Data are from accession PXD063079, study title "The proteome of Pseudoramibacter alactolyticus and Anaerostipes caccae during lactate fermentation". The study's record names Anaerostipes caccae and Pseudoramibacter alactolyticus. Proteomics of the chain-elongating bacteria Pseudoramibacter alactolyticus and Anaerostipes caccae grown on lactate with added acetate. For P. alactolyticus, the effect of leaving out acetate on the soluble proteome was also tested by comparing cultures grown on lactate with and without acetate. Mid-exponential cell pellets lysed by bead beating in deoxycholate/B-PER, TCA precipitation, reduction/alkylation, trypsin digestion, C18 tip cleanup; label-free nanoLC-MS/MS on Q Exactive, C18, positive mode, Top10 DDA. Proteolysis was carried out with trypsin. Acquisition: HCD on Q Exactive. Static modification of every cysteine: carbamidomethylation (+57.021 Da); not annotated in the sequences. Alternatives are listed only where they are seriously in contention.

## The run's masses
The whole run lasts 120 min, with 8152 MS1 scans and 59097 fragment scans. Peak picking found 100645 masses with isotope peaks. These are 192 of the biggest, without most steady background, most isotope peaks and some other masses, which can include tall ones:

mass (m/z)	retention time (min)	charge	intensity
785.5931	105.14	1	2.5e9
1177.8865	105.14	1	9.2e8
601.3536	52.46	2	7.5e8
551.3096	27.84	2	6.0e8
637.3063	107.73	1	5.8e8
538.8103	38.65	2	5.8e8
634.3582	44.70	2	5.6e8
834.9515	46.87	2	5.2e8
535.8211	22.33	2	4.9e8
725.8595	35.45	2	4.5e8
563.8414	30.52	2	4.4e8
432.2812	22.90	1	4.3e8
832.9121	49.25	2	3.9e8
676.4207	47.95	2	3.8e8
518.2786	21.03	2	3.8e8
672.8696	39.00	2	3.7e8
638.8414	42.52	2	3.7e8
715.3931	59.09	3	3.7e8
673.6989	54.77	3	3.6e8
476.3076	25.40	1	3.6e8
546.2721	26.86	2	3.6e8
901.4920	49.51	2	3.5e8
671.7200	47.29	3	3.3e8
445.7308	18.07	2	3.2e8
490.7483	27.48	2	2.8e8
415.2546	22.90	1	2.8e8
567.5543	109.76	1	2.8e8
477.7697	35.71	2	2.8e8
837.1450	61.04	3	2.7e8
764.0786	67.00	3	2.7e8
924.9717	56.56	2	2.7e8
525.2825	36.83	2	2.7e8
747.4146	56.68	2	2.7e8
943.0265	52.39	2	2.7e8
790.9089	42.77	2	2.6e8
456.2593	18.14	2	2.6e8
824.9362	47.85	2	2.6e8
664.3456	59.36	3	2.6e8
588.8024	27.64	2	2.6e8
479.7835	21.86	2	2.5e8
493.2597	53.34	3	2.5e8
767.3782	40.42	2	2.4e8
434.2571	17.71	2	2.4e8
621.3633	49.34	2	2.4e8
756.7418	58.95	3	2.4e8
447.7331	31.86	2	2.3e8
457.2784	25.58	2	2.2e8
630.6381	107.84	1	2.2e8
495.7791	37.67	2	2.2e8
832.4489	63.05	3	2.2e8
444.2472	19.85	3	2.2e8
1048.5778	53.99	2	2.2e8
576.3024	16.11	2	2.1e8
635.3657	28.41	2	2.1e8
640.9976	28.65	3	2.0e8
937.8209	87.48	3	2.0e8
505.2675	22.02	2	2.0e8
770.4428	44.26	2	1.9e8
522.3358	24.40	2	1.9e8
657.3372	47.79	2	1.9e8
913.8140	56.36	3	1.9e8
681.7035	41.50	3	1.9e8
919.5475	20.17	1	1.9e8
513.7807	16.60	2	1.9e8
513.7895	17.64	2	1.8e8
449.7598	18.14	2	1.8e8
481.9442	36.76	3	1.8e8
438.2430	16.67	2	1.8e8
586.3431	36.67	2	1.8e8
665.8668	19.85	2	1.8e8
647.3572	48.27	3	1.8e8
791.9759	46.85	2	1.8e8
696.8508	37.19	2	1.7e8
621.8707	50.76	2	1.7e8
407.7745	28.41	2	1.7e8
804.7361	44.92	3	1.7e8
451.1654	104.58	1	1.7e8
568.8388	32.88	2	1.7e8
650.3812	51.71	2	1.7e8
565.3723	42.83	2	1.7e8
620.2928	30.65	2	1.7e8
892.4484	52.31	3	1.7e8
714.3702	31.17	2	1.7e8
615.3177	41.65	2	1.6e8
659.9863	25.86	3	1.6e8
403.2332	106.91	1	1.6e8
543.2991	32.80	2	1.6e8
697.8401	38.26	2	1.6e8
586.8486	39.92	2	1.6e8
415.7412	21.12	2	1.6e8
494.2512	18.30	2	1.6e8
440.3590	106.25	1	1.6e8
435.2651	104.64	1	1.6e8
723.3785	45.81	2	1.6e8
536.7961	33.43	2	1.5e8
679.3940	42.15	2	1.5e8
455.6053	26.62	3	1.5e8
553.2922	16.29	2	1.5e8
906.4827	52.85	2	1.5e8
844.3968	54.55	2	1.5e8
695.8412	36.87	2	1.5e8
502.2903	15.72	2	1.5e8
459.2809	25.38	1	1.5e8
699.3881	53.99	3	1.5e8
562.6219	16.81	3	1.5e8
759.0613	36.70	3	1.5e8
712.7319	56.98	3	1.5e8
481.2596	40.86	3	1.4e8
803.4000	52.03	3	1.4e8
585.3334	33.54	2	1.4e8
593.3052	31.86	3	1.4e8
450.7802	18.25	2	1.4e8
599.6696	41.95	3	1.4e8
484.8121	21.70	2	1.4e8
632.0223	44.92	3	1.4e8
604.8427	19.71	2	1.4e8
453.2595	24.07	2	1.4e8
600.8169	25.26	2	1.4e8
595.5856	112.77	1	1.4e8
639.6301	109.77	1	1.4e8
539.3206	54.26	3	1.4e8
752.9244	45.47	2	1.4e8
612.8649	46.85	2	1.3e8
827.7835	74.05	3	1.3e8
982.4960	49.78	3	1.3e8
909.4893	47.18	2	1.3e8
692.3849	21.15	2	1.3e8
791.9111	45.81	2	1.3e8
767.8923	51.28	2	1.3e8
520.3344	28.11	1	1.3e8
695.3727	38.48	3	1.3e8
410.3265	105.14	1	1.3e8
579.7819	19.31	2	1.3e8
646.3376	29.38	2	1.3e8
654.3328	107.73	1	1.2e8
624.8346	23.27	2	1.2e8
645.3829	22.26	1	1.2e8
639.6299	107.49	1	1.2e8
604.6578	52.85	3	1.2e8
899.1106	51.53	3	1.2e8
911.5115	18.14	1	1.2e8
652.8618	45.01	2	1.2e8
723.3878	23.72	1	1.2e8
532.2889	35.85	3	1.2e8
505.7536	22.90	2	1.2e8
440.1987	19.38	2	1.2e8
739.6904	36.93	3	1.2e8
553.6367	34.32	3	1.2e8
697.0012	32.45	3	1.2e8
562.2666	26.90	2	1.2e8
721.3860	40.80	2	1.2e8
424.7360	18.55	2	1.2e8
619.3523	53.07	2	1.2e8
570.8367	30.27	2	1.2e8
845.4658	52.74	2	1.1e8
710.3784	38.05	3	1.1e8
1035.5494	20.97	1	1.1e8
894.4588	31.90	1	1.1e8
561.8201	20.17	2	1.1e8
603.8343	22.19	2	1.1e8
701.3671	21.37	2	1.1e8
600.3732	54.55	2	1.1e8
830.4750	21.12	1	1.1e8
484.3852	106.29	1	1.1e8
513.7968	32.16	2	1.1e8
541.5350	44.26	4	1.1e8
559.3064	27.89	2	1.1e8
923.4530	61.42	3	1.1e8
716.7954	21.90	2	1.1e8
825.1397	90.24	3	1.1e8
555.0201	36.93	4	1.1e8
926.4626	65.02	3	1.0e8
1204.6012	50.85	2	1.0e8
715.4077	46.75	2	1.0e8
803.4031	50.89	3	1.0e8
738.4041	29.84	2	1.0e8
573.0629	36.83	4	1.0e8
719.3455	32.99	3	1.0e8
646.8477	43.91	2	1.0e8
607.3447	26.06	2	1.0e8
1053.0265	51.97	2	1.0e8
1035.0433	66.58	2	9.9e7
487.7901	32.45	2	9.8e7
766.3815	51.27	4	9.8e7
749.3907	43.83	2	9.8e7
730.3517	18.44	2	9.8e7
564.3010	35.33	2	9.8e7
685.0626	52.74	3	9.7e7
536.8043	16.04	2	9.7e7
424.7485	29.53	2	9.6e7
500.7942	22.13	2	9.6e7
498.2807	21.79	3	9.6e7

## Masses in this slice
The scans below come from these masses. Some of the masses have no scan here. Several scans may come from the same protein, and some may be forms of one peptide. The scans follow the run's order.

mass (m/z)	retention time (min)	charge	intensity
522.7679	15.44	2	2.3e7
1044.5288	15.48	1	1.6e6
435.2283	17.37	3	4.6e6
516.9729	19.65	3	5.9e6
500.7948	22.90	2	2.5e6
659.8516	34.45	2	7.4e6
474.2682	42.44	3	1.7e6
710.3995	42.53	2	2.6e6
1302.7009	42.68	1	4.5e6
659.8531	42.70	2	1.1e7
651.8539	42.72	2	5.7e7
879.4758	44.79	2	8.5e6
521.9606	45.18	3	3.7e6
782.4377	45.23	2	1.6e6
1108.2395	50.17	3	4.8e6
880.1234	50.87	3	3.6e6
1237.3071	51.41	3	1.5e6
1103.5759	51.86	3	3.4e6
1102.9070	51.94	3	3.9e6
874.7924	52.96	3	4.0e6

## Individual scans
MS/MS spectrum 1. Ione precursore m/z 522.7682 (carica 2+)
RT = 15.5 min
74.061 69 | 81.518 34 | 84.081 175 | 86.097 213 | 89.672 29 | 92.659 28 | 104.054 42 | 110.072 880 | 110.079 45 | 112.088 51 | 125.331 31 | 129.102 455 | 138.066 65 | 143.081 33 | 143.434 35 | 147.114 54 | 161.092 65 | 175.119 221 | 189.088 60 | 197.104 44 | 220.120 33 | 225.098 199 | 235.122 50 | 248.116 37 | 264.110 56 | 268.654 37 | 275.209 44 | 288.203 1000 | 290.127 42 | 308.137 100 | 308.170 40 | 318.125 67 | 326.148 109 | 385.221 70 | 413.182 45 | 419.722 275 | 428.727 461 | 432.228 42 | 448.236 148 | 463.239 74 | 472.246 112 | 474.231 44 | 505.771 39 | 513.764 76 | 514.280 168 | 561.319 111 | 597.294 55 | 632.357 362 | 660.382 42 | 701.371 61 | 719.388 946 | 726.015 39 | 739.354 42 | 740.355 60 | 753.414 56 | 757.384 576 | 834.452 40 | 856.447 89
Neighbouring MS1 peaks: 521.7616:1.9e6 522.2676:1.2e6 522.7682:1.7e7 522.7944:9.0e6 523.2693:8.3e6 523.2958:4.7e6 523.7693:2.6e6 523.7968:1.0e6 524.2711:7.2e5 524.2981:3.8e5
Assigned peaks:
175.119  y1 +R
448.236  y3 +IC
561.319  y4 +I
632.357  y5 +A
719.388  y6 +S
856.447  y7 +H
428.727  y7++
472.246  y8++ +S
189.088  b2 +TS
326.148  b3 +H
413.182  b4 +S
597.294  b6 +AI
318.125  y2-NH3
308.170  y5-NH3++
701.371  y6-H2O
419.722  y7-H2O++
463.239  y8-H2O++
308.137  b3-H2O
74.061  a1
161.092  a2
513.764  parent-H2O++
197.104  internal-SH-CO
225.098  internal-SH
86.097  imm(L/I)
110.072  imm(H)
112.088  imm(R-NH3)
Interpretation: TSHSAIICR (0.99)

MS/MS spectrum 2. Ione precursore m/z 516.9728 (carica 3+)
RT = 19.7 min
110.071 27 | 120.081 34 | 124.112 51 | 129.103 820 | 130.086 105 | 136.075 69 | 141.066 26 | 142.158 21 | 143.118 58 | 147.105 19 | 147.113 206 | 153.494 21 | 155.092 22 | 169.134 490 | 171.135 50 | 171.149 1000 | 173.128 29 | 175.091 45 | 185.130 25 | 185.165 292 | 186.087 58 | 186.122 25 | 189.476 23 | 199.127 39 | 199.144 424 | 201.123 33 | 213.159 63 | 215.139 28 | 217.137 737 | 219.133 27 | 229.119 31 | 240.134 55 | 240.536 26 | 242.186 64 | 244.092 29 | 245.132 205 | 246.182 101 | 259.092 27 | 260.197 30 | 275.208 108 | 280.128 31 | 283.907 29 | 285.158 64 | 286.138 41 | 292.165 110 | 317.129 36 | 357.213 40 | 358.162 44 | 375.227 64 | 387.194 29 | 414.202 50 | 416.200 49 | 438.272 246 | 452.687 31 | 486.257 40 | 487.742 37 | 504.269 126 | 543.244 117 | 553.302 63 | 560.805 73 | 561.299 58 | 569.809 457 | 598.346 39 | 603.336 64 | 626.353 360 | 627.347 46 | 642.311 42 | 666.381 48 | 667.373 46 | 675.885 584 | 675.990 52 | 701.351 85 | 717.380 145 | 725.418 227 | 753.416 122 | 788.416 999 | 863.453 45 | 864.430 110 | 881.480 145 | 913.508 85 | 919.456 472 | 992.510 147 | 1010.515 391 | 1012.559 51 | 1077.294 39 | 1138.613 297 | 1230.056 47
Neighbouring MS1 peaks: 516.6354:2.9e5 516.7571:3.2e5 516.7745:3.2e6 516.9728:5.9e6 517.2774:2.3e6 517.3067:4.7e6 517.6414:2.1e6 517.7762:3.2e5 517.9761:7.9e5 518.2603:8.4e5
Assigned peaks:
147.113  y1 +K
275.208  y2 +K
438.272  y3 +Y
553.302  y4 +D
666.381  y5 +L
753.416  y6 +S
881.480  y7 +Q
1010.515  y8 +E
1138.613  y9 +K
569.809  y9++
626.353  y10++ +I
675.885  y11++ +V
725.418  y12++ +V
199.144  b2 +VV
129.103  y1-H2O
130.086  y1-NH3
992.510  y8-H2O
560.805  y9-H2O++
561.299  y9-NH3++
667.373  y11-NH3++
171.149  a2
173.128  internal-SL-CO
185.165  internal-VI-CO
201.123  internal-SL
213.159  internal-VI
229.119  internal-LD
242.186  internal-IK
292.165  internal-YK
136.075  imm(Y)
Interpretation: VVVIKEQSLDYKK (0.99)

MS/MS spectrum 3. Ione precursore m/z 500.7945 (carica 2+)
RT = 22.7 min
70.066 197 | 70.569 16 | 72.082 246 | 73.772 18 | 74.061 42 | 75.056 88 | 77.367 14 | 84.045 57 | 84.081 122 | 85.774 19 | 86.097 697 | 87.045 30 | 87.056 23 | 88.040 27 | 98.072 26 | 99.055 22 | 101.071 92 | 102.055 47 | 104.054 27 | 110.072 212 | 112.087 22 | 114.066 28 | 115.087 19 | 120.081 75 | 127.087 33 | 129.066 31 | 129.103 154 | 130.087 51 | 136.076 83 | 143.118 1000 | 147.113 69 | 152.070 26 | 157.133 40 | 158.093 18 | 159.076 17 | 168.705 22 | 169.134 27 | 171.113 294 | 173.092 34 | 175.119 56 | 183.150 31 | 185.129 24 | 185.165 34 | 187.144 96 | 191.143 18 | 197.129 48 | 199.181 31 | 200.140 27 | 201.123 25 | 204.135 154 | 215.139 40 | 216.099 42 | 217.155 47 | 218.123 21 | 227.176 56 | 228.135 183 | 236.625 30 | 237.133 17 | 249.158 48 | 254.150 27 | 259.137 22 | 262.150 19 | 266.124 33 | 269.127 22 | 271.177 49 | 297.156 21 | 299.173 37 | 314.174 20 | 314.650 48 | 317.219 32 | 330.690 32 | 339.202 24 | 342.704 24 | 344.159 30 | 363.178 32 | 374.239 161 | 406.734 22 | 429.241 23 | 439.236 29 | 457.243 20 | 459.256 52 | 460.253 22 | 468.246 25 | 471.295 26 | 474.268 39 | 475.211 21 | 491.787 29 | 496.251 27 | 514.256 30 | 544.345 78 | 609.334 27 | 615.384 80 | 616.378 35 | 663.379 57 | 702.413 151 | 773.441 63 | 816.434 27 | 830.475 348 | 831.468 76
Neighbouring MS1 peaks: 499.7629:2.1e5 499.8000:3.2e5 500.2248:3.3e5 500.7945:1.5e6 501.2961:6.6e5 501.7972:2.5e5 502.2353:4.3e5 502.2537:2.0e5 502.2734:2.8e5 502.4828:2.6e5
Assigned peaks:
147.113  y1 +K
204.135  y2 +G
317.219  y3 +I
374.239  y4 +G
544.345  y6 +GI
615.384  y7 +A
702.413  y8 +S
773.441  y9 +A
830.475  y10 +G
171.113  b2 +GI
228.135  b3 +G
299.173  b4 +A
457.243  b6 +SA
514.256  b7 +G
129.103  y1-H2O
130.087  y1-NH3
342.704  y8-H2O++
406.734  y10-H2O++
439.236  b6-H2O
496.251  b7-H2O
609.334  b8-H2O
143.118  a2
200.140  a3
271.177  a4
491.787  parent-H2O++
101.071  internal-GA-CO
129.066  internal-GA
159.076  internal-AS
216.099  internal-GAS
84.081  imm(K-NH3)
86.097  imm(L/I)
Interpretation: GIGASAGIGIGK (0.99)

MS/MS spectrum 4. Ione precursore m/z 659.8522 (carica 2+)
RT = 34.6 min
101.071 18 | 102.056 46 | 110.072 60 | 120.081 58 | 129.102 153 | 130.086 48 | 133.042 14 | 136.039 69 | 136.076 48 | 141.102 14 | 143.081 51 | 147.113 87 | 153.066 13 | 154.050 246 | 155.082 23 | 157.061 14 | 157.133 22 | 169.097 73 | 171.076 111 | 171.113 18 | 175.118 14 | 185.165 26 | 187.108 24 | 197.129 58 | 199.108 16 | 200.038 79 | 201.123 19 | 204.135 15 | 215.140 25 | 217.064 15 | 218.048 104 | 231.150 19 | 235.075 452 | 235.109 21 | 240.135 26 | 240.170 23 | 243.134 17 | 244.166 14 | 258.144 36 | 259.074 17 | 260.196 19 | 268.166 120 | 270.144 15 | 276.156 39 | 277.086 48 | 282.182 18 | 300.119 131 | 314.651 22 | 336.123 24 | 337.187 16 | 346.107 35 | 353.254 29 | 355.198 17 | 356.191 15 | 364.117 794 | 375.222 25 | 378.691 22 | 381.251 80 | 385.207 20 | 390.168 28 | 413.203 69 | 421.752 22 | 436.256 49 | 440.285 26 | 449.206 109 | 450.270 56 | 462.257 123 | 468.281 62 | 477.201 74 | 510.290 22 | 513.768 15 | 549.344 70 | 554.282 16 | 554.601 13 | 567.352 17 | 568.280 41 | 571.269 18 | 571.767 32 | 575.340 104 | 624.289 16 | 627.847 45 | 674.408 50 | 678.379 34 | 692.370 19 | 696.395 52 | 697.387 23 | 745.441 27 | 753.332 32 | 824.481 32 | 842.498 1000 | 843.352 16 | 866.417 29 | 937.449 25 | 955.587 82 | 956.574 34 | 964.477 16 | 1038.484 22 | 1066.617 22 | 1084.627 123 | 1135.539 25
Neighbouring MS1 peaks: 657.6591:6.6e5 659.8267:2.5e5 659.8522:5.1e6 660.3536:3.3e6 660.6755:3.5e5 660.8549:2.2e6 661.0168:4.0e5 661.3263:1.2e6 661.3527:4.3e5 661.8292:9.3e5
Assigned peaks:
147.113  y1 +K
276.156  y2 +E
375.222  y3 +V
462.257  y4 +S
575.340  y5 +L
674.408  y6 +V
745.441  y7 +A
842.498  y8 +P
421.752  y8++
955.587  y9 +I
1084.627  y10 +E
235.075  b2 +SM(ox)
364.117  b3 +E
477.201  b4 +I
129.102  y1-H2O
130.086  y1-NH3
258.144  y2-H2O
824.481  y8-H2O
1066.617  y10-H2O
171.076  b2-CH4SO
217.064  b2-H2O
300.119  b3-CH4SO
346.107  b3-H2O
413.203  b4-CH4SO
336.123  a3
449.206  a4
627.847  parent-CH4SO++
141.102  internal-PA-CO
169.097  internal-PA
171.113  internal-AV
187.108  internal-SV
201.123  internal-LS
215.140  internal-EI-CO
243.134  internal-EI
259.074  internal-M(ox)E-H2O
268.166  internal-PAV
277.086  internal-M(ox)E
282.182  internal-IPA
381.251  internal-IPAV
390.168  internal-M(ox)EI
468.281  internal-PAVLS
567.352  internal-PAVLSV
102.056  imm(E)
Interpretation: SM(ox)EIPAVLSVEK (0.99)

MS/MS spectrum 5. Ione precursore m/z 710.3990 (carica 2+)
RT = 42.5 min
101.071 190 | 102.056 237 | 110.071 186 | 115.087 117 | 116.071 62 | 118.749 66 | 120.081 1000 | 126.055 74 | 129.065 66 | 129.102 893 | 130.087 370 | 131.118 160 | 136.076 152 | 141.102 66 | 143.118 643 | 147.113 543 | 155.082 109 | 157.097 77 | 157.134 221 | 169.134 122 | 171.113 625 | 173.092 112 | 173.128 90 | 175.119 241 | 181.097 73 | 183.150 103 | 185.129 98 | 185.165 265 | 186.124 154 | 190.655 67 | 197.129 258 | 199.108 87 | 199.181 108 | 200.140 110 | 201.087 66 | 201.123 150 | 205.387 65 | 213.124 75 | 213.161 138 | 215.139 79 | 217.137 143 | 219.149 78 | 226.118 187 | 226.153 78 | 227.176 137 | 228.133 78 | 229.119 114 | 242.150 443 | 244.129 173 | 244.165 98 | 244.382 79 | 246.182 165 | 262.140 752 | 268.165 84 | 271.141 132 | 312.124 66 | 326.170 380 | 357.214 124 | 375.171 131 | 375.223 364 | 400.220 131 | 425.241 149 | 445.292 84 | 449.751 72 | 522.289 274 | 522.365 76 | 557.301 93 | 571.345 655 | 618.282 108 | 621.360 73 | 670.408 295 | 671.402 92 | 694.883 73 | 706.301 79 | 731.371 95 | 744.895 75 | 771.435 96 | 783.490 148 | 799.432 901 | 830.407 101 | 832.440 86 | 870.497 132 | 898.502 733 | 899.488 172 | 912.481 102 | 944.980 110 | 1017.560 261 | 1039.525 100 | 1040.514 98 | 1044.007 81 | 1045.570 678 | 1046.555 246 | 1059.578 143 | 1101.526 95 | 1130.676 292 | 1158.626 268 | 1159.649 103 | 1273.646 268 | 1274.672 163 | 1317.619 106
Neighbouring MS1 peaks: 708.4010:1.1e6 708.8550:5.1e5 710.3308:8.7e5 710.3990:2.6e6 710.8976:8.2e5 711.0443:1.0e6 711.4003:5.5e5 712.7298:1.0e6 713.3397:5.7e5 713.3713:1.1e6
Assigned peaks:
147.113  y1 +K
262.140  y2 +D
375.223  y3 +I
522.289  y4 +F
621.360  y5 +V
557.301  b5
799.432  b7 +IE
400.220  b7++
898.502  b8 +V
449.751  b8++
1045.570  b9 +F
129.102  y1-H2O
130.087  y1-NH3
244.129  y2-H2O
357.214  y3-H2O
1046.555  y9-NH3
771.435  a7
102.056  imm(E)
120.081  imm(F)
Interpretation: RLSEAIEVFIDK (0.99)

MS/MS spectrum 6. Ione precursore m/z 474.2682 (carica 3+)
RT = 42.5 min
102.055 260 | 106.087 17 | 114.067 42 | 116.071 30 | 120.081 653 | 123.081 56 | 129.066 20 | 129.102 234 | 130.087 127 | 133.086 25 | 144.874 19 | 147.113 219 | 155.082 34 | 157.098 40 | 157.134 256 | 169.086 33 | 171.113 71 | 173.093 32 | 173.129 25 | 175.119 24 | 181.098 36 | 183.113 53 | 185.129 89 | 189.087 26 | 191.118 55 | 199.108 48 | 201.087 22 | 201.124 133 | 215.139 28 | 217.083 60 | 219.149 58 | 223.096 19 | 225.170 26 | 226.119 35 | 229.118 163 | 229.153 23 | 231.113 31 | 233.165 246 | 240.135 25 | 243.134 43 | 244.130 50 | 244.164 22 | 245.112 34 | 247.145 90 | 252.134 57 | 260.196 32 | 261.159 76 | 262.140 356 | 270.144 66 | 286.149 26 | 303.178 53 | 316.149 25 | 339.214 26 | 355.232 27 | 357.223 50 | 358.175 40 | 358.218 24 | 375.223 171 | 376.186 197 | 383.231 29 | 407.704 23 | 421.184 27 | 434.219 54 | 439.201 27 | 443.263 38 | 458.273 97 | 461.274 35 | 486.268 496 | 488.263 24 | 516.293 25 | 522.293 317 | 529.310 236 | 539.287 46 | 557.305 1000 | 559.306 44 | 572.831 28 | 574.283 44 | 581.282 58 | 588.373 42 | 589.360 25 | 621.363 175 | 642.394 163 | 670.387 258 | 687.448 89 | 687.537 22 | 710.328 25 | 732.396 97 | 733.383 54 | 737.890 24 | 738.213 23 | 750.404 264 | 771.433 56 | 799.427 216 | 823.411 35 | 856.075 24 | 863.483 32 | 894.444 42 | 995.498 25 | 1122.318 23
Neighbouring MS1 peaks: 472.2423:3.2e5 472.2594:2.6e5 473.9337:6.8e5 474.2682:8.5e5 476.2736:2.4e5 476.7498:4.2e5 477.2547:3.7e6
Assigned peaks:
147.113  y1 +K
262.140  y2 +D
375.223  y3 +I
522.293  y4 +F
621.363  y5 +V
750.404  y6 +E
863.483  y7 +I
357.223  b3 +RLS
486.268  b4 +E
557.305  b5 +A
670.387  b6 +I
799.427  b7 +E
129.102  y1-H2O
130.087  y1-NH3
244.130  y2-H2O
245.112  y2-NH3
732.396  y6-H2O
733.383  y6-NH3
339.214  b3-H2O
539.287  b5-H2O
458.273  a4
529.310  a5
642.394  a6
771.433  a7
157.134  internal-AI-CO
173.093  internal-EA-CO
173.129  internal-LS-CO
183.113  internal-LS-H2O
185.129  internal-AI
189.087  internal-SE-CO
201.087  internal-EA
201.124  internal-LS
215.139  internal-IE-CO
217.083  internal-SE
219.149  internal-VF-CO
229.118  internal-EV
233.165  internal-FI-CO
243.134  internal-IE
247.145  internal-VF
261.159  internal-FI
358.175  internal-EVF-H2O
376.186  internal-EVF
102.055  imm(E)
120.081  imm(F)
Interpretation: RLSEAIEVFIDK as its M+1 isotope (0.99)

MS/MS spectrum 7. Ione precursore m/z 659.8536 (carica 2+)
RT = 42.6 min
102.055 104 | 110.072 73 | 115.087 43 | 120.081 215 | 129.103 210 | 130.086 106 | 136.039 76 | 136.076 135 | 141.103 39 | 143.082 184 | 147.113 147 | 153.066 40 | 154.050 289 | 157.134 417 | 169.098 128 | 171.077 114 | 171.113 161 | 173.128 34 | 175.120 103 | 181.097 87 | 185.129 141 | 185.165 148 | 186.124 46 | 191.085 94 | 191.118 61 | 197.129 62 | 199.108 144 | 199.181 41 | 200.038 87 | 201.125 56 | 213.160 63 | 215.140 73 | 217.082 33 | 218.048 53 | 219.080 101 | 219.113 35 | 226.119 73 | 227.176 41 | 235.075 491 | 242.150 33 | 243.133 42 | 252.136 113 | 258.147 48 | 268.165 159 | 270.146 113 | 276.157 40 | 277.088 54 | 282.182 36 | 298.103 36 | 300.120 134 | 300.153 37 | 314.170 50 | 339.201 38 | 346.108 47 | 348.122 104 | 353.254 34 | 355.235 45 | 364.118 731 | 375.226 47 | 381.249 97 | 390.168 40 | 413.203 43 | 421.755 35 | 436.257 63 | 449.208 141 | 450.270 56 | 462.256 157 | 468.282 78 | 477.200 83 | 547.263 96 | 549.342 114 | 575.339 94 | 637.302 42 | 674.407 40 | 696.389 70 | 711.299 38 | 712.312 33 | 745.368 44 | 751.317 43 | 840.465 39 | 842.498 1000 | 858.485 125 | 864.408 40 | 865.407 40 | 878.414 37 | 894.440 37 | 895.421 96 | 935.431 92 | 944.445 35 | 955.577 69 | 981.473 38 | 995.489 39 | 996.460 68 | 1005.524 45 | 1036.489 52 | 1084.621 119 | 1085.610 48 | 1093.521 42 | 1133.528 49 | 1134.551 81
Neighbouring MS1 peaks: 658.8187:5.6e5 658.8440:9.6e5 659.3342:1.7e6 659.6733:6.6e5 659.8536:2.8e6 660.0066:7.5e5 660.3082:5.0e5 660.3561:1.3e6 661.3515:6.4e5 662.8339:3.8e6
The same precursor as scan 4, but 8 min later. The peaks in common include scan 4's y3, y4, y5, y6, y8, y8++, y9 and y10.
Assigned peaks:
147.113  y1 +K
276.157  y2 +E
375.226  y3 +V
462.256  y4 +S
575.339  y5 +L
674.407  y6 +V
842.498  y8 +PA
421.755  y8++
955.577  y9 +I
1084.621  y10 +E
235.075  b2 +SM(ox)
364.118  b3 +E
477.200  b4 +I
129.103  y1-H2O
130.086  y1-NH3
258.147  y2-H2O
171.077  b2-CH4SO
300.120  b3-CH4SO
346.108  b3-H2O
413.203  b4-CH4SO
449.208  a4
268.165  internal-PAV
282.182  internal-IPA
381.249  internal-IPAV
390.168  internal-M(ox)EI
468.282  internal-PAVLS
102.055  imm(E)
Interpretation: SM(ox)EIPAVLSVEK (0.99)

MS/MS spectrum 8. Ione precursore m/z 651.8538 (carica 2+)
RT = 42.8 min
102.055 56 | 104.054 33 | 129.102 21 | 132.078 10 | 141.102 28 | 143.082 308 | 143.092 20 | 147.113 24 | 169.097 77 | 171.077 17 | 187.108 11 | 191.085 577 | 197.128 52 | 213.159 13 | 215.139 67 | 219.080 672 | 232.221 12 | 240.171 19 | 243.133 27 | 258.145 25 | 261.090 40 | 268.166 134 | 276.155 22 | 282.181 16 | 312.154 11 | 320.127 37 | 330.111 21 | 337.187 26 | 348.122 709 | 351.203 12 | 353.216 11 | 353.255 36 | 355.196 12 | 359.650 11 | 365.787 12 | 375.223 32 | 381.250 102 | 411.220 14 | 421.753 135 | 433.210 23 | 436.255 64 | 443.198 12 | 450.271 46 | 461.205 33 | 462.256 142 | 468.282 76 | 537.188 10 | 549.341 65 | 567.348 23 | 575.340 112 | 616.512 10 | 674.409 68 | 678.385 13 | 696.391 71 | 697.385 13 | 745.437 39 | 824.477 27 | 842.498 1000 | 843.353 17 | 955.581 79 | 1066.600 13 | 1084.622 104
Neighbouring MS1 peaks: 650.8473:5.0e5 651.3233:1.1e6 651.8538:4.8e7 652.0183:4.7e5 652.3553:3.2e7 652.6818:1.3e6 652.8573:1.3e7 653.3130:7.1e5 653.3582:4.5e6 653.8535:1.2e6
Compared with scan 4, this peptide measures about 16.00 Da lighter. The peaks in common include that scan's y3, y4, y5, y6, y8, y8++, y9 and y10. Shifted by that mass: scan 4's b2 to 219.080, b3 to 348.122, b4 to 461.205.
Assigned peaks:
147.113  y1 +K
276.155  y2 +E
375.223  y3 +V
462.256  y4 +S
575.340  y5 +L
674.409  y6 +V
842.498  y8 +PA
421.753  y8++
955.581  y9 +I
1084.622  y10 +E
219.080  b2 +SM
348.122  b3 +E
461.205  b4 +I
129.102  y1-H2O
258.145  y2-H2O
330.111  b3-H2O
443.198  b4-H2O
191.085  a2
320.127  a3
433.210  a4
141.102  internal-PA-CO
169.097  internal-PA
187.108  internal-SV
213.159  internal-VL
215.139  internal-EI-CO
243.133  internal-EI
261.090  internal-ME
268.166  internal-PAV
282.181  internal-IPA
381.250  internal-IPAV
468.282  internal-PAVLS
567.348  internal-PAVLSV
102.055  imm(E)
104.054  imm(M)
Interpretation: SMEIPAVLSVEK (0.99)

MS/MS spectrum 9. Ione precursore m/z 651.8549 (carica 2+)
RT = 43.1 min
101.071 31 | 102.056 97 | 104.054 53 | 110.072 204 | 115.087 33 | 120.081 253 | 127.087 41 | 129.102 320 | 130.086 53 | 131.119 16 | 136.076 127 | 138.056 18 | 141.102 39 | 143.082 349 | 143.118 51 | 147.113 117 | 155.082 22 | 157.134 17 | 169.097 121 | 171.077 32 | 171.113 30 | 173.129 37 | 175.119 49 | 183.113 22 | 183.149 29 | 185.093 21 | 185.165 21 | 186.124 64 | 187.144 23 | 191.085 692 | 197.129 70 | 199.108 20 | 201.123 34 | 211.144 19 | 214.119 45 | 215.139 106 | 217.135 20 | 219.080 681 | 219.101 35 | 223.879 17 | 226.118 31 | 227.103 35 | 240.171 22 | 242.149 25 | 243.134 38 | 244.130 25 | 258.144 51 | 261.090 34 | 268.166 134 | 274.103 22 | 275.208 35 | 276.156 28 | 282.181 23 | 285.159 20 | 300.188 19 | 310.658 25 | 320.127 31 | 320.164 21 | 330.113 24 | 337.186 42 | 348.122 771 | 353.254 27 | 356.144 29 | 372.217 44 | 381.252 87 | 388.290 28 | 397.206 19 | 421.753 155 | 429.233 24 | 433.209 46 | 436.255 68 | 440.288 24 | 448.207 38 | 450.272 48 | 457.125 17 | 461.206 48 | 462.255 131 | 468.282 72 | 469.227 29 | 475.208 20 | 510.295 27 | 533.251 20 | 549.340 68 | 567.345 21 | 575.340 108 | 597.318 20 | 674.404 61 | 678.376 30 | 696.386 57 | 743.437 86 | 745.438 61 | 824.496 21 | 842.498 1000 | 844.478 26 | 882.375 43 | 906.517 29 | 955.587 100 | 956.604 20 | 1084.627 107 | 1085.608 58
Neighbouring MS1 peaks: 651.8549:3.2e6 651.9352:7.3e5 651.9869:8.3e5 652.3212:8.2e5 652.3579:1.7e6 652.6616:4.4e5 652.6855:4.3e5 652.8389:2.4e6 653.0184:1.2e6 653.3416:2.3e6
Same precursor as scan 8 and at about the same time. Recurring here: scan 8's y2, y4, y5, y6, y8, y8++, y9 and y10.
Assigned peaks:
147.113  y1 +K
276.156  y2 +E
462.255  y4 +SV
575.340  y5 +L
674.404  y6 +V
745.438  y7 +A
842.498  y8 +P
421.753  y8++
955.587  y9 +I
1084.627  y10 +E
219.080  b2 +SM
348.122  b3 +E
461.206  b4 +I
129.102  y1-H2O
130.086  y1-NH3
258.144  y2-H2O
824.496  y8-H2O
330.113  b3-H2O
191.085  a2
320.127  a3
433.209  a4
141.102  internal-PA-CO
143.118  internal-AV-CO
169.097  internal-PA
171.113  internal-AV
173.129  internal-LS-CO
183.113  internal-LS-H2O
183.149  internal-IP-CO
201.123  internal-LS
211.144  internal-IP
215.139  internal-EI-CO
243.134  internal-EI
261.090  internal-ME
268.166  internal-PAV
282.181  internal-IPA
381.252  internal-IPAV
429.233  internal-LSVE
468.282  internal-PAVLS
102.056  imm(E)
104.054  imm(M)
Interpretation: SMEIPAVLSVEK (0.99)

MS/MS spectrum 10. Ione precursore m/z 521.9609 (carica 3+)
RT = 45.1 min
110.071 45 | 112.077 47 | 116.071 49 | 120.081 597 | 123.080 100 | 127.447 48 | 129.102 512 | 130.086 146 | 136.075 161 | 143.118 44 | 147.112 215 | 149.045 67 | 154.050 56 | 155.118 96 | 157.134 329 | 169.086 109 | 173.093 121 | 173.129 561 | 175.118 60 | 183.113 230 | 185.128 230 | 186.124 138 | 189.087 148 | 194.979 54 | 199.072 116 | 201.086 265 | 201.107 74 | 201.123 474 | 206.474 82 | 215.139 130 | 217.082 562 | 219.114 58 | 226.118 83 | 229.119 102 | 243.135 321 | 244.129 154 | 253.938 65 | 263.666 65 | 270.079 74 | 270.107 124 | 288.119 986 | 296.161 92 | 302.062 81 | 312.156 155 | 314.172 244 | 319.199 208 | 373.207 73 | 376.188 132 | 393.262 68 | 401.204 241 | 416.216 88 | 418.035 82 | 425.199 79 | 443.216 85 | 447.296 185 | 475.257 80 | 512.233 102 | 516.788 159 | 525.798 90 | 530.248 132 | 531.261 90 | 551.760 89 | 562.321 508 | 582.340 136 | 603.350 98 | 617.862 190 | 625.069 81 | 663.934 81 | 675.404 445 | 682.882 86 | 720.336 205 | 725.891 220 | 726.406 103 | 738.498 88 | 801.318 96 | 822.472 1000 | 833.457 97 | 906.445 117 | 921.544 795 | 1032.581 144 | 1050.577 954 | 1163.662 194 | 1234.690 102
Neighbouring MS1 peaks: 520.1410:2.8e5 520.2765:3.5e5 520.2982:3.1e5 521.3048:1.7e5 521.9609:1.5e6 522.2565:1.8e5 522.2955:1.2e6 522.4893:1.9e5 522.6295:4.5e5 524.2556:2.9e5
Assigned peaks:
147.112  y1 +K
319.199  y3 +TA
447.296  y4 +K
562.321  y5 +D
675.404  y6 +I
822.472  y7 +F
921.544  y8 +V
1050.577  y9 +E
525.798  y9++
1163.662  y10 +I
582.340  y10++
1234.690  y11 +A
617.862  y11++
725.891  y13++ +SE
201.123  b2 +LS
401.204  b4 +EA
129.102  y1-H2O
130.086  y1-NH3
1032.581  y9-H2O
516.788  y9-H2O++
183.113  b2-H2O
312.156  b3-H2O
173.129  a2
373.207  a4
157.134  internal-AI-CO
173.093  internal-TA
185.128  internal-AI
189.087  internal-SE-CO
199.072  internal-SE-H2O
201.086  internal-EA
215.139  internal-IE-CO
217.082  internal-SE
229.119  internal-EV
243.135  internal-IE
244.129  internal-DK
270.107  internal-SEA-H2O
288.119  internal-SEA
296.161  internal-EAI-H2O
314.172  internal-EAI
376.188  internal-EVF
416.216  internal-DKTA
443.216  internal-EAIE
475.257  internal-VFID
120.081  imm(F)
Interpretation: LSEAIEVFIDKTAK (0.99)

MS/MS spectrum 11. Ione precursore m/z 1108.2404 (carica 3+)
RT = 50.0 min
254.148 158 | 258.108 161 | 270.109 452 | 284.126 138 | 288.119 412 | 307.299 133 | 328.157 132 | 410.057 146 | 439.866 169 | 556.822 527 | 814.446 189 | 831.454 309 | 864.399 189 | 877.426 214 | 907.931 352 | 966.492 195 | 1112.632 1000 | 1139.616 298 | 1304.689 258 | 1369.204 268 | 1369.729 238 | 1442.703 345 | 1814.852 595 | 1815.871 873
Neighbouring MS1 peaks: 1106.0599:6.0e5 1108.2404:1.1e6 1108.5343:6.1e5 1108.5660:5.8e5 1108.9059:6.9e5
Assigned peaks:
831.454  y7
1112.632  y10 +PAI
556.822  y10++
1139.616  y20++
814.446  y7-NH3
254.148  b3-H2O
258.108  internal-AGE
284.126  internal-DPA
Interpretation: VTAGEQESEILEGHILM(ox)IQDPAIKEQIDAK as its M+1 isotope (0.50)

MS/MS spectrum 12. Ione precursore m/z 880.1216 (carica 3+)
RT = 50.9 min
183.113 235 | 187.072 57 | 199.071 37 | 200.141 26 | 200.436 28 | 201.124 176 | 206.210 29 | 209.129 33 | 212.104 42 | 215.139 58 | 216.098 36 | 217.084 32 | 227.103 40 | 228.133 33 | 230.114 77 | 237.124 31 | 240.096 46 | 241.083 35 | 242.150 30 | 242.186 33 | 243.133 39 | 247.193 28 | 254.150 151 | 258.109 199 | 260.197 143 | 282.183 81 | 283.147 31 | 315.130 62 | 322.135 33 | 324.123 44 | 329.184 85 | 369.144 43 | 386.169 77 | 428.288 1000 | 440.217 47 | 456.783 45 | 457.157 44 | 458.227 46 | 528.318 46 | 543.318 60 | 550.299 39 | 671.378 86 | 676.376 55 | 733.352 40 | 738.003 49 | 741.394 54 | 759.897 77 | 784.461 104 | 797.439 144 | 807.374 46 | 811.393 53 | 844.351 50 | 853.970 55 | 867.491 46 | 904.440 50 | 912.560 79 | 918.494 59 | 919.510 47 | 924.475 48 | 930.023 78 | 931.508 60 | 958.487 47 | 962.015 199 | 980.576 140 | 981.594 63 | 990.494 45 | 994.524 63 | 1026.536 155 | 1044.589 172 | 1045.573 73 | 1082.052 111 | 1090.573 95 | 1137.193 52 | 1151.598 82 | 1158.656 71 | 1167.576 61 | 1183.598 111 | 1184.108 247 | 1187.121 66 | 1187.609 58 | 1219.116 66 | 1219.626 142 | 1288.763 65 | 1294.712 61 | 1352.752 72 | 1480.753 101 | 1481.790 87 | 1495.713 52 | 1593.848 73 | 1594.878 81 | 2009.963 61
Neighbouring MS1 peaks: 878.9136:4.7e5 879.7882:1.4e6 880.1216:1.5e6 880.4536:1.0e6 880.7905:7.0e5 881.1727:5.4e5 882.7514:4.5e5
Assigned peaks:
260.197  y2 +IK
428.288  y4 +PA
543.318  y5 +D
671.378  y6 +Q
784.461  y7 +I
931.508  y8 +M(ox)
1044.589  y9 +L
1294.712  y11 +HI
676.376  y12++ +G
1480.753  y13 +E
1593.848  y14 +L
797.439  y14++
853.970  y15++ +I
918.494  y16++ +E
962.015  y17++ +S
1026.536  y18++ +E
1090.573  y19++ +Q
1183.598  y21++ +GE
1219.116  y22++ +A
201.124  b2 +VT
329.184  b4 +AG
458.227  b5 +E
242.186  y2-H2O
867.491  y8-CH4SO
980.576  y9-CH4SO
930.023  y17-CH4SO++
1082.052  y19-NH3++
1151.598  y21-CH4SO++
1187.121  y22-CH4SO++
183.113  b2-H2O
254.150  b3-H2O
440.217  b5-H2O
187.072  internal-GE
199.071  internal-ES-H2O
212.104  internal-TAG-H2O
215.139  internal-EI-CO
217.084  internal-ES
230.114  internal-TAG
242.150  internal-IQ
243.133  internal-EI
258.109  internal-EQ
282.183  internal-PAI
315.130  internal-GEQ
386.169  internal-AGEQ
1184.108  y21++ M+1
1219.626  y22++ M+1
Interpretation: VTAGEQESEILEGHILM(ox)IQDPAIK as its M+1 isotope (0.99)

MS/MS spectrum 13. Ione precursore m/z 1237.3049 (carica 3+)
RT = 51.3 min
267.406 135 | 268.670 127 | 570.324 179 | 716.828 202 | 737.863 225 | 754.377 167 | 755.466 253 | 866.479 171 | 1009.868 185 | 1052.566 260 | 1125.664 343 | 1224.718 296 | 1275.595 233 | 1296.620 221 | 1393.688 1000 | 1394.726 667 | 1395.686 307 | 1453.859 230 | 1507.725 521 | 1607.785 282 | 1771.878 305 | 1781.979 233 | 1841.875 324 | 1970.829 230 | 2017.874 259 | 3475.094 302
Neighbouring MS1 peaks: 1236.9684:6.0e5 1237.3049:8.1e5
Assigned peaks:
866.479  y7
1052.566  y9 +SV
1296.620  y11 +ED
1393.688  y12 +P
1507.725  y13 +N
754.377  y13++
755.466  b7
1125.664  b11
1224.718  b12 +V
Interpretation: IVSIVKDGDVVVLDGATGEAYVNPEDSVLEDYKAK as its M+2 isotope (0.50); else IVSIVKDGDVVVLDGATGEAYVN(deam)PEDSVLEDYKAK as its M+1 isotope (0.10)
The 1 Da shift has two readings: isotope or deamidation.

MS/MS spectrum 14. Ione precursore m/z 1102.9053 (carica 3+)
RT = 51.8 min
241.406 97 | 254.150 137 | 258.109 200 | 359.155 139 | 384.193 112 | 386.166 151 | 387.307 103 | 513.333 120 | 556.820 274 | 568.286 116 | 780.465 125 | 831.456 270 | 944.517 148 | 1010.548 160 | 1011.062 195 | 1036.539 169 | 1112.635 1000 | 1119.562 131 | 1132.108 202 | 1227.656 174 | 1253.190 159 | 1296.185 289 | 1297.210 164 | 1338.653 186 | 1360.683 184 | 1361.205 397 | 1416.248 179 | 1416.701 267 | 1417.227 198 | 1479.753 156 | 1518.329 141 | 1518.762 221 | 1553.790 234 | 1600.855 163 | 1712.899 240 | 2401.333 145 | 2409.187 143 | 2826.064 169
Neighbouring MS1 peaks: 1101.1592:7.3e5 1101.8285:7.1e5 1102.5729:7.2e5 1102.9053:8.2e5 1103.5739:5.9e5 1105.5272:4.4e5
Assigned peaks:
831.456  y7
1112.635  y10 +PAI
556.820  y10++
1227.656  y11 +D
1712.899  y15
1010.548  y18++ +GHI
1296.185  y23++
1416.248  y25-NH3++
254.150  b3-H2O
258.109  internal-AGE
359.155  internal-TAGE
386.166  internal-AGEQ
Interpretation: VTAGEQESEILEGHILMIQDPAIKEQIDAK as its M+1 isotope (0.55)

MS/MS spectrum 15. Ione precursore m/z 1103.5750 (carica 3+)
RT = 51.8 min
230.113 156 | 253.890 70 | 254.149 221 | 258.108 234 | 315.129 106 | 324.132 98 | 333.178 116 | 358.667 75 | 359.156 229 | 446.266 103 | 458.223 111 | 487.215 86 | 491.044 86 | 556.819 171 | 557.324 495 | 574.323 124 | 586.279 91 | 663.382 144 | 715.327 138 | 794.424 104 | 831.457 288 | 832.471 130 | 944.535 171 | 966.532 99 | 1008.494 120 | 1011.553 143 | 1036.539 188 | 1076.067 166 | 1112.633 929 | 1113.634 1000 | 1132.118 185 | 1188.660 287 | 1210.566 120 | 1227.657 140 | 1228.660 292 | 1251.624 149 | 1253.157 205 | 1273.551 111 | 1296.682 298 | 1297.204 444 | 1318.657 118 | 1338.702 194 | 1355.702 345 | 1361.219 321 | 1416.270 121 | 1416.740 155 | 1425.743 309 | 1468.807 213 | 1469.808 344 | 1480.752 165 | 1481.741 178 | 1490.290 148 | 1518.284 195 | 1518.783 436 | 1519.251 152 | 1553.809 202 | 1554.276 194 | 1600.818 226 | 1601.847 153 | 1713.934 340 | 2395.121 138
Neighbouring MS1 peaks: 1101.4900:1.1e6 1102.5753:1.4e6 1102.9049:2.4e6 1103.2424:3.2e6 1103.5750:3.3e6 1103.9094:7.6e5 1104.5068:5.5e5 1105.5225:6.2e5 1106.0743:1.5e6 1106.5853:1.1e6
Assigned peaks:
333.178  y3 +DAK
446.266  y4 +I
574.323  y5 +Q
831.457  y7 +KE
944.535  y8 +I
1112.633  y10 +PA
556.819  y10++
1227.657  y11 +D
1469.808  y13 +IQ(deam)
1600.818  y14 +M
1713.934  y15 +L
1132.118  y20++
1188.660  y21++ +I
1253.157  y22++ +E
1296.682  y23++ +S
1361.219  y24++ +E
1518.284  y27++ +GEQ
1553.809  y28++ +A
458.223  b5
586.279  b6 +Q
715.327  b7 +E
1338.702  y12-H2O
1416.740  y25-NH3++
1480.752  y26-H2O++
254.149  b3-H2O
230.113  internal-TAG
258.108  internal-EQ
315.129  internal-GEQ
324.132  internal-EGH
359.156  internal-TAGE
557.324  y10++ M+1
1113.634  y10 M+1
1228.660  y11 M+1
1518.783  y27++ M+1
Interpretation: VTAGEQESEILEGHILMIQ(deam)DPAIKEQIDAK as its M+2 isotope (0.90)

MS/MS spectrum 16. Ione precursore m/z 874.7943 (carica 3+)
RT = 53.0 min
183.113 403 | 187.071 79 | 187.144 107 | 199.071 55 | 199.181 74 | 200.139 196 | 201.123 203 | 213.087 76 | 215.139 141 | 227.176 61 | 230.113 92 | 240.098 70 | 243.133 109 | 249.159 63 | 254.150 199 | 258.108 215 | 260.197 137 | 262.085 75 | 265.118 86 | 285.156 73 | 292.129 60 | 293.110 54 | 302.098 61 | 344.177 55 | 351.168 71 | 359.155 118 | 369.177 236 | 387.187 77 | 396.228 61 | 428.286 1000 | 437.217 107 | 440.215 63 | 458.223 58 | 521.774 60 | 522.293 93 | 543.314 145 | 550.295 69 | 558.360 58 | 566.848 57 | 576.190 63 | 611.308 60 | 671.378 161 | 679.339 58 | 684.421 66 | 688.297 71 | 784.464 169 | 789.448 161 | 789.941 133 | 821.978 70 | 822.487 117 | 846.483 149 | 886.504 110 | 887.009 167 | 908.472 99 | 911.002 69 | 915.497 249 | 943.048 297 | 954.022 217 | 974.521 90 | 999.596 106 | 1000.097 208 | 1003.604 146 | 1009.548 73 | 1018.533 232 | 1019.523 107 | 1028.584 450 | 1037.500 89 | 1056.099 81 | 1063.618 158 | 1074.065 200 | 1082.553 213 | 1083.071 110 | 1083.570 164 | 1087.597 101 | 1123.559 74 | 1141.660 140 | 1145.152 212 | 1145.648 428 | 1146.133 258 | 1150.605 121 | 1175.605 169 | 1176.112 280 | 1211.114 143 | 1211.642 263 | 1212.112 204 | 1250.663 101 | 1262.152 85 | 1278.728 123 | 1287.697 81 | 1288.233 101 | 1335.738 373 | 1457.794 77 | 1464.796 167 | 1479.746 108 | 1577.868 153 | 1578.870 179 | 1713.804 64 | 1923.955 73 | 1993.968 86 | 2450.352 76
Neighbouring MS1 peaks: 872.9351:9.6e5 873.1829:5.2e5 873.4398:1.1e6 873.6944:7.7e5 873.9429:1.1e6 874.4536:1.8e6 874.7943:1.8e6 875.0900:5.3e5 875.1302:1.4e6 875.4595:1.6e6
Assigned peaks:
260.197  y2 +IK
428.286  y4 +PA
543.314  y5 +D
671.378  y6 +Q
784.464  y7 +I
915.497  y8 +M
1028.584  y9 +L
1141.660  y10 +I
1278.728  y11 +H
1335.738  y12 +G
1464.796  y13 +E
1577.868  y14 +L
789.448  y14++
954.022  y17++ +SEI
1018.533  y18++ +E
1082.553  y19++ +Q
1175.605  y21++ +GE
1211.114  y22++ +A
201.123  b2 +VT
458.223  b5 +AGE
1009.548  y18-H2O++
1074.065  y19-NH3++
183.113  b2-H2O
254.150  b3-H2O
440.215  b5-H2O
230.113  internal-TAG
240.098  internal-AGE-H2O
258.108  internal-AGE
359.155  internal-TAGE
437.217  internal-LEGH
1176.112  y21++ M+1
1578.870  y14 M+1
Interpretation: VTAGEQESEILEGHILMIQDPAIK as its M+1 isotope (0.99)

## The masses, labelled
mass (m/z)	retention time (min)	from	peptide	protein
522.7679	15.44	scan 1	TSHSAIICR	ptsP
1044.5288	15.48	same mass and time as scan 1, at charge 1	TSHSAIICR	ptsP
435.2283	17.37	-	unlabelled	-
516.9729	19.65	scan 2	VVVIKEQSLDYKK	ptsP
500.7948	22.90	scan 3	GIGASAGIGIGK	ptsP
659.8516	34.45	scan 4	SM(ox)EIPAVLSVEK	ptsP
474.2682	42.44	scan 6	RLSEAIEVFIDK as its M+1 isotope	ptsP
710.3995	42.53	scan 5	RLSEAIEVFIDK	ptsP
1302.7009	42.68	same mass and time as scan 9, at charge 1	SMEIPAVLSVEK	ptsP
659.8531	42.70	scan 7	SM(ox)EIPAVLSVEK	ptsP
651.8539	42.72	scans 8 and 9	SMEIPAVLSVEK	ptsP
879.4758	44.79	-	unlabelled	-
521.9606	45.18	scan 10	LSEAIEVFIDKTAK	ptsP
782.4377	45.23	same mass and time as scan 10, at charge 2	LSEAIEVFIDKTAK	ptsP
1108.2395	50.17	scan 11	VTAGEQESEILEGHILM(ox)IQDPAIKEQIDAK as its M+1 isotope (uncertain)	ptsP, if the peptide is right
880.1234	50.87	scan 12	VTAGEQESEILEGHILM(ox)IQDPAIK as its M+1 isotope	ptsP
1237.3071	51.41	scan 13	IVSIVKDGDVVVLDGATGEAYVNPEDSVLEDYKAK as its M+2 isotope (only a guess)	ptsP, if the peptide is right
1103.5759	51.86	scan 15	VTAGEQESEILEGHILMIQ(deam)DPAIKEQIDAK as its M+2 isotope	ptsP
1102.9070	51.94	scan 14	VTAGEQESEILEGHILMIQDPAIKEQIDAK as its M+1 isotope (uncertain)	ptsP, if the peptide is right
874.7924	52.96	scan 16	VTAGEQESEILEGHILMIQDPAIK as its M+1 isotope	ptsP

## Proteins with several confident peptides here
- Scans 1, 2, 3, 4, 5, 6, 7, 8, 9, 10, 12, 15 and 16: 8 peptides of Phosphoenolpyruvate-protein phosphotransferase (ptsP, B0MJA7, Anaerostipes caccae). These scans cover residues 4-28, 40-54, 61-90 and 185-205 of its 569 residues. Scans 11, 13 and 14 may belong here too.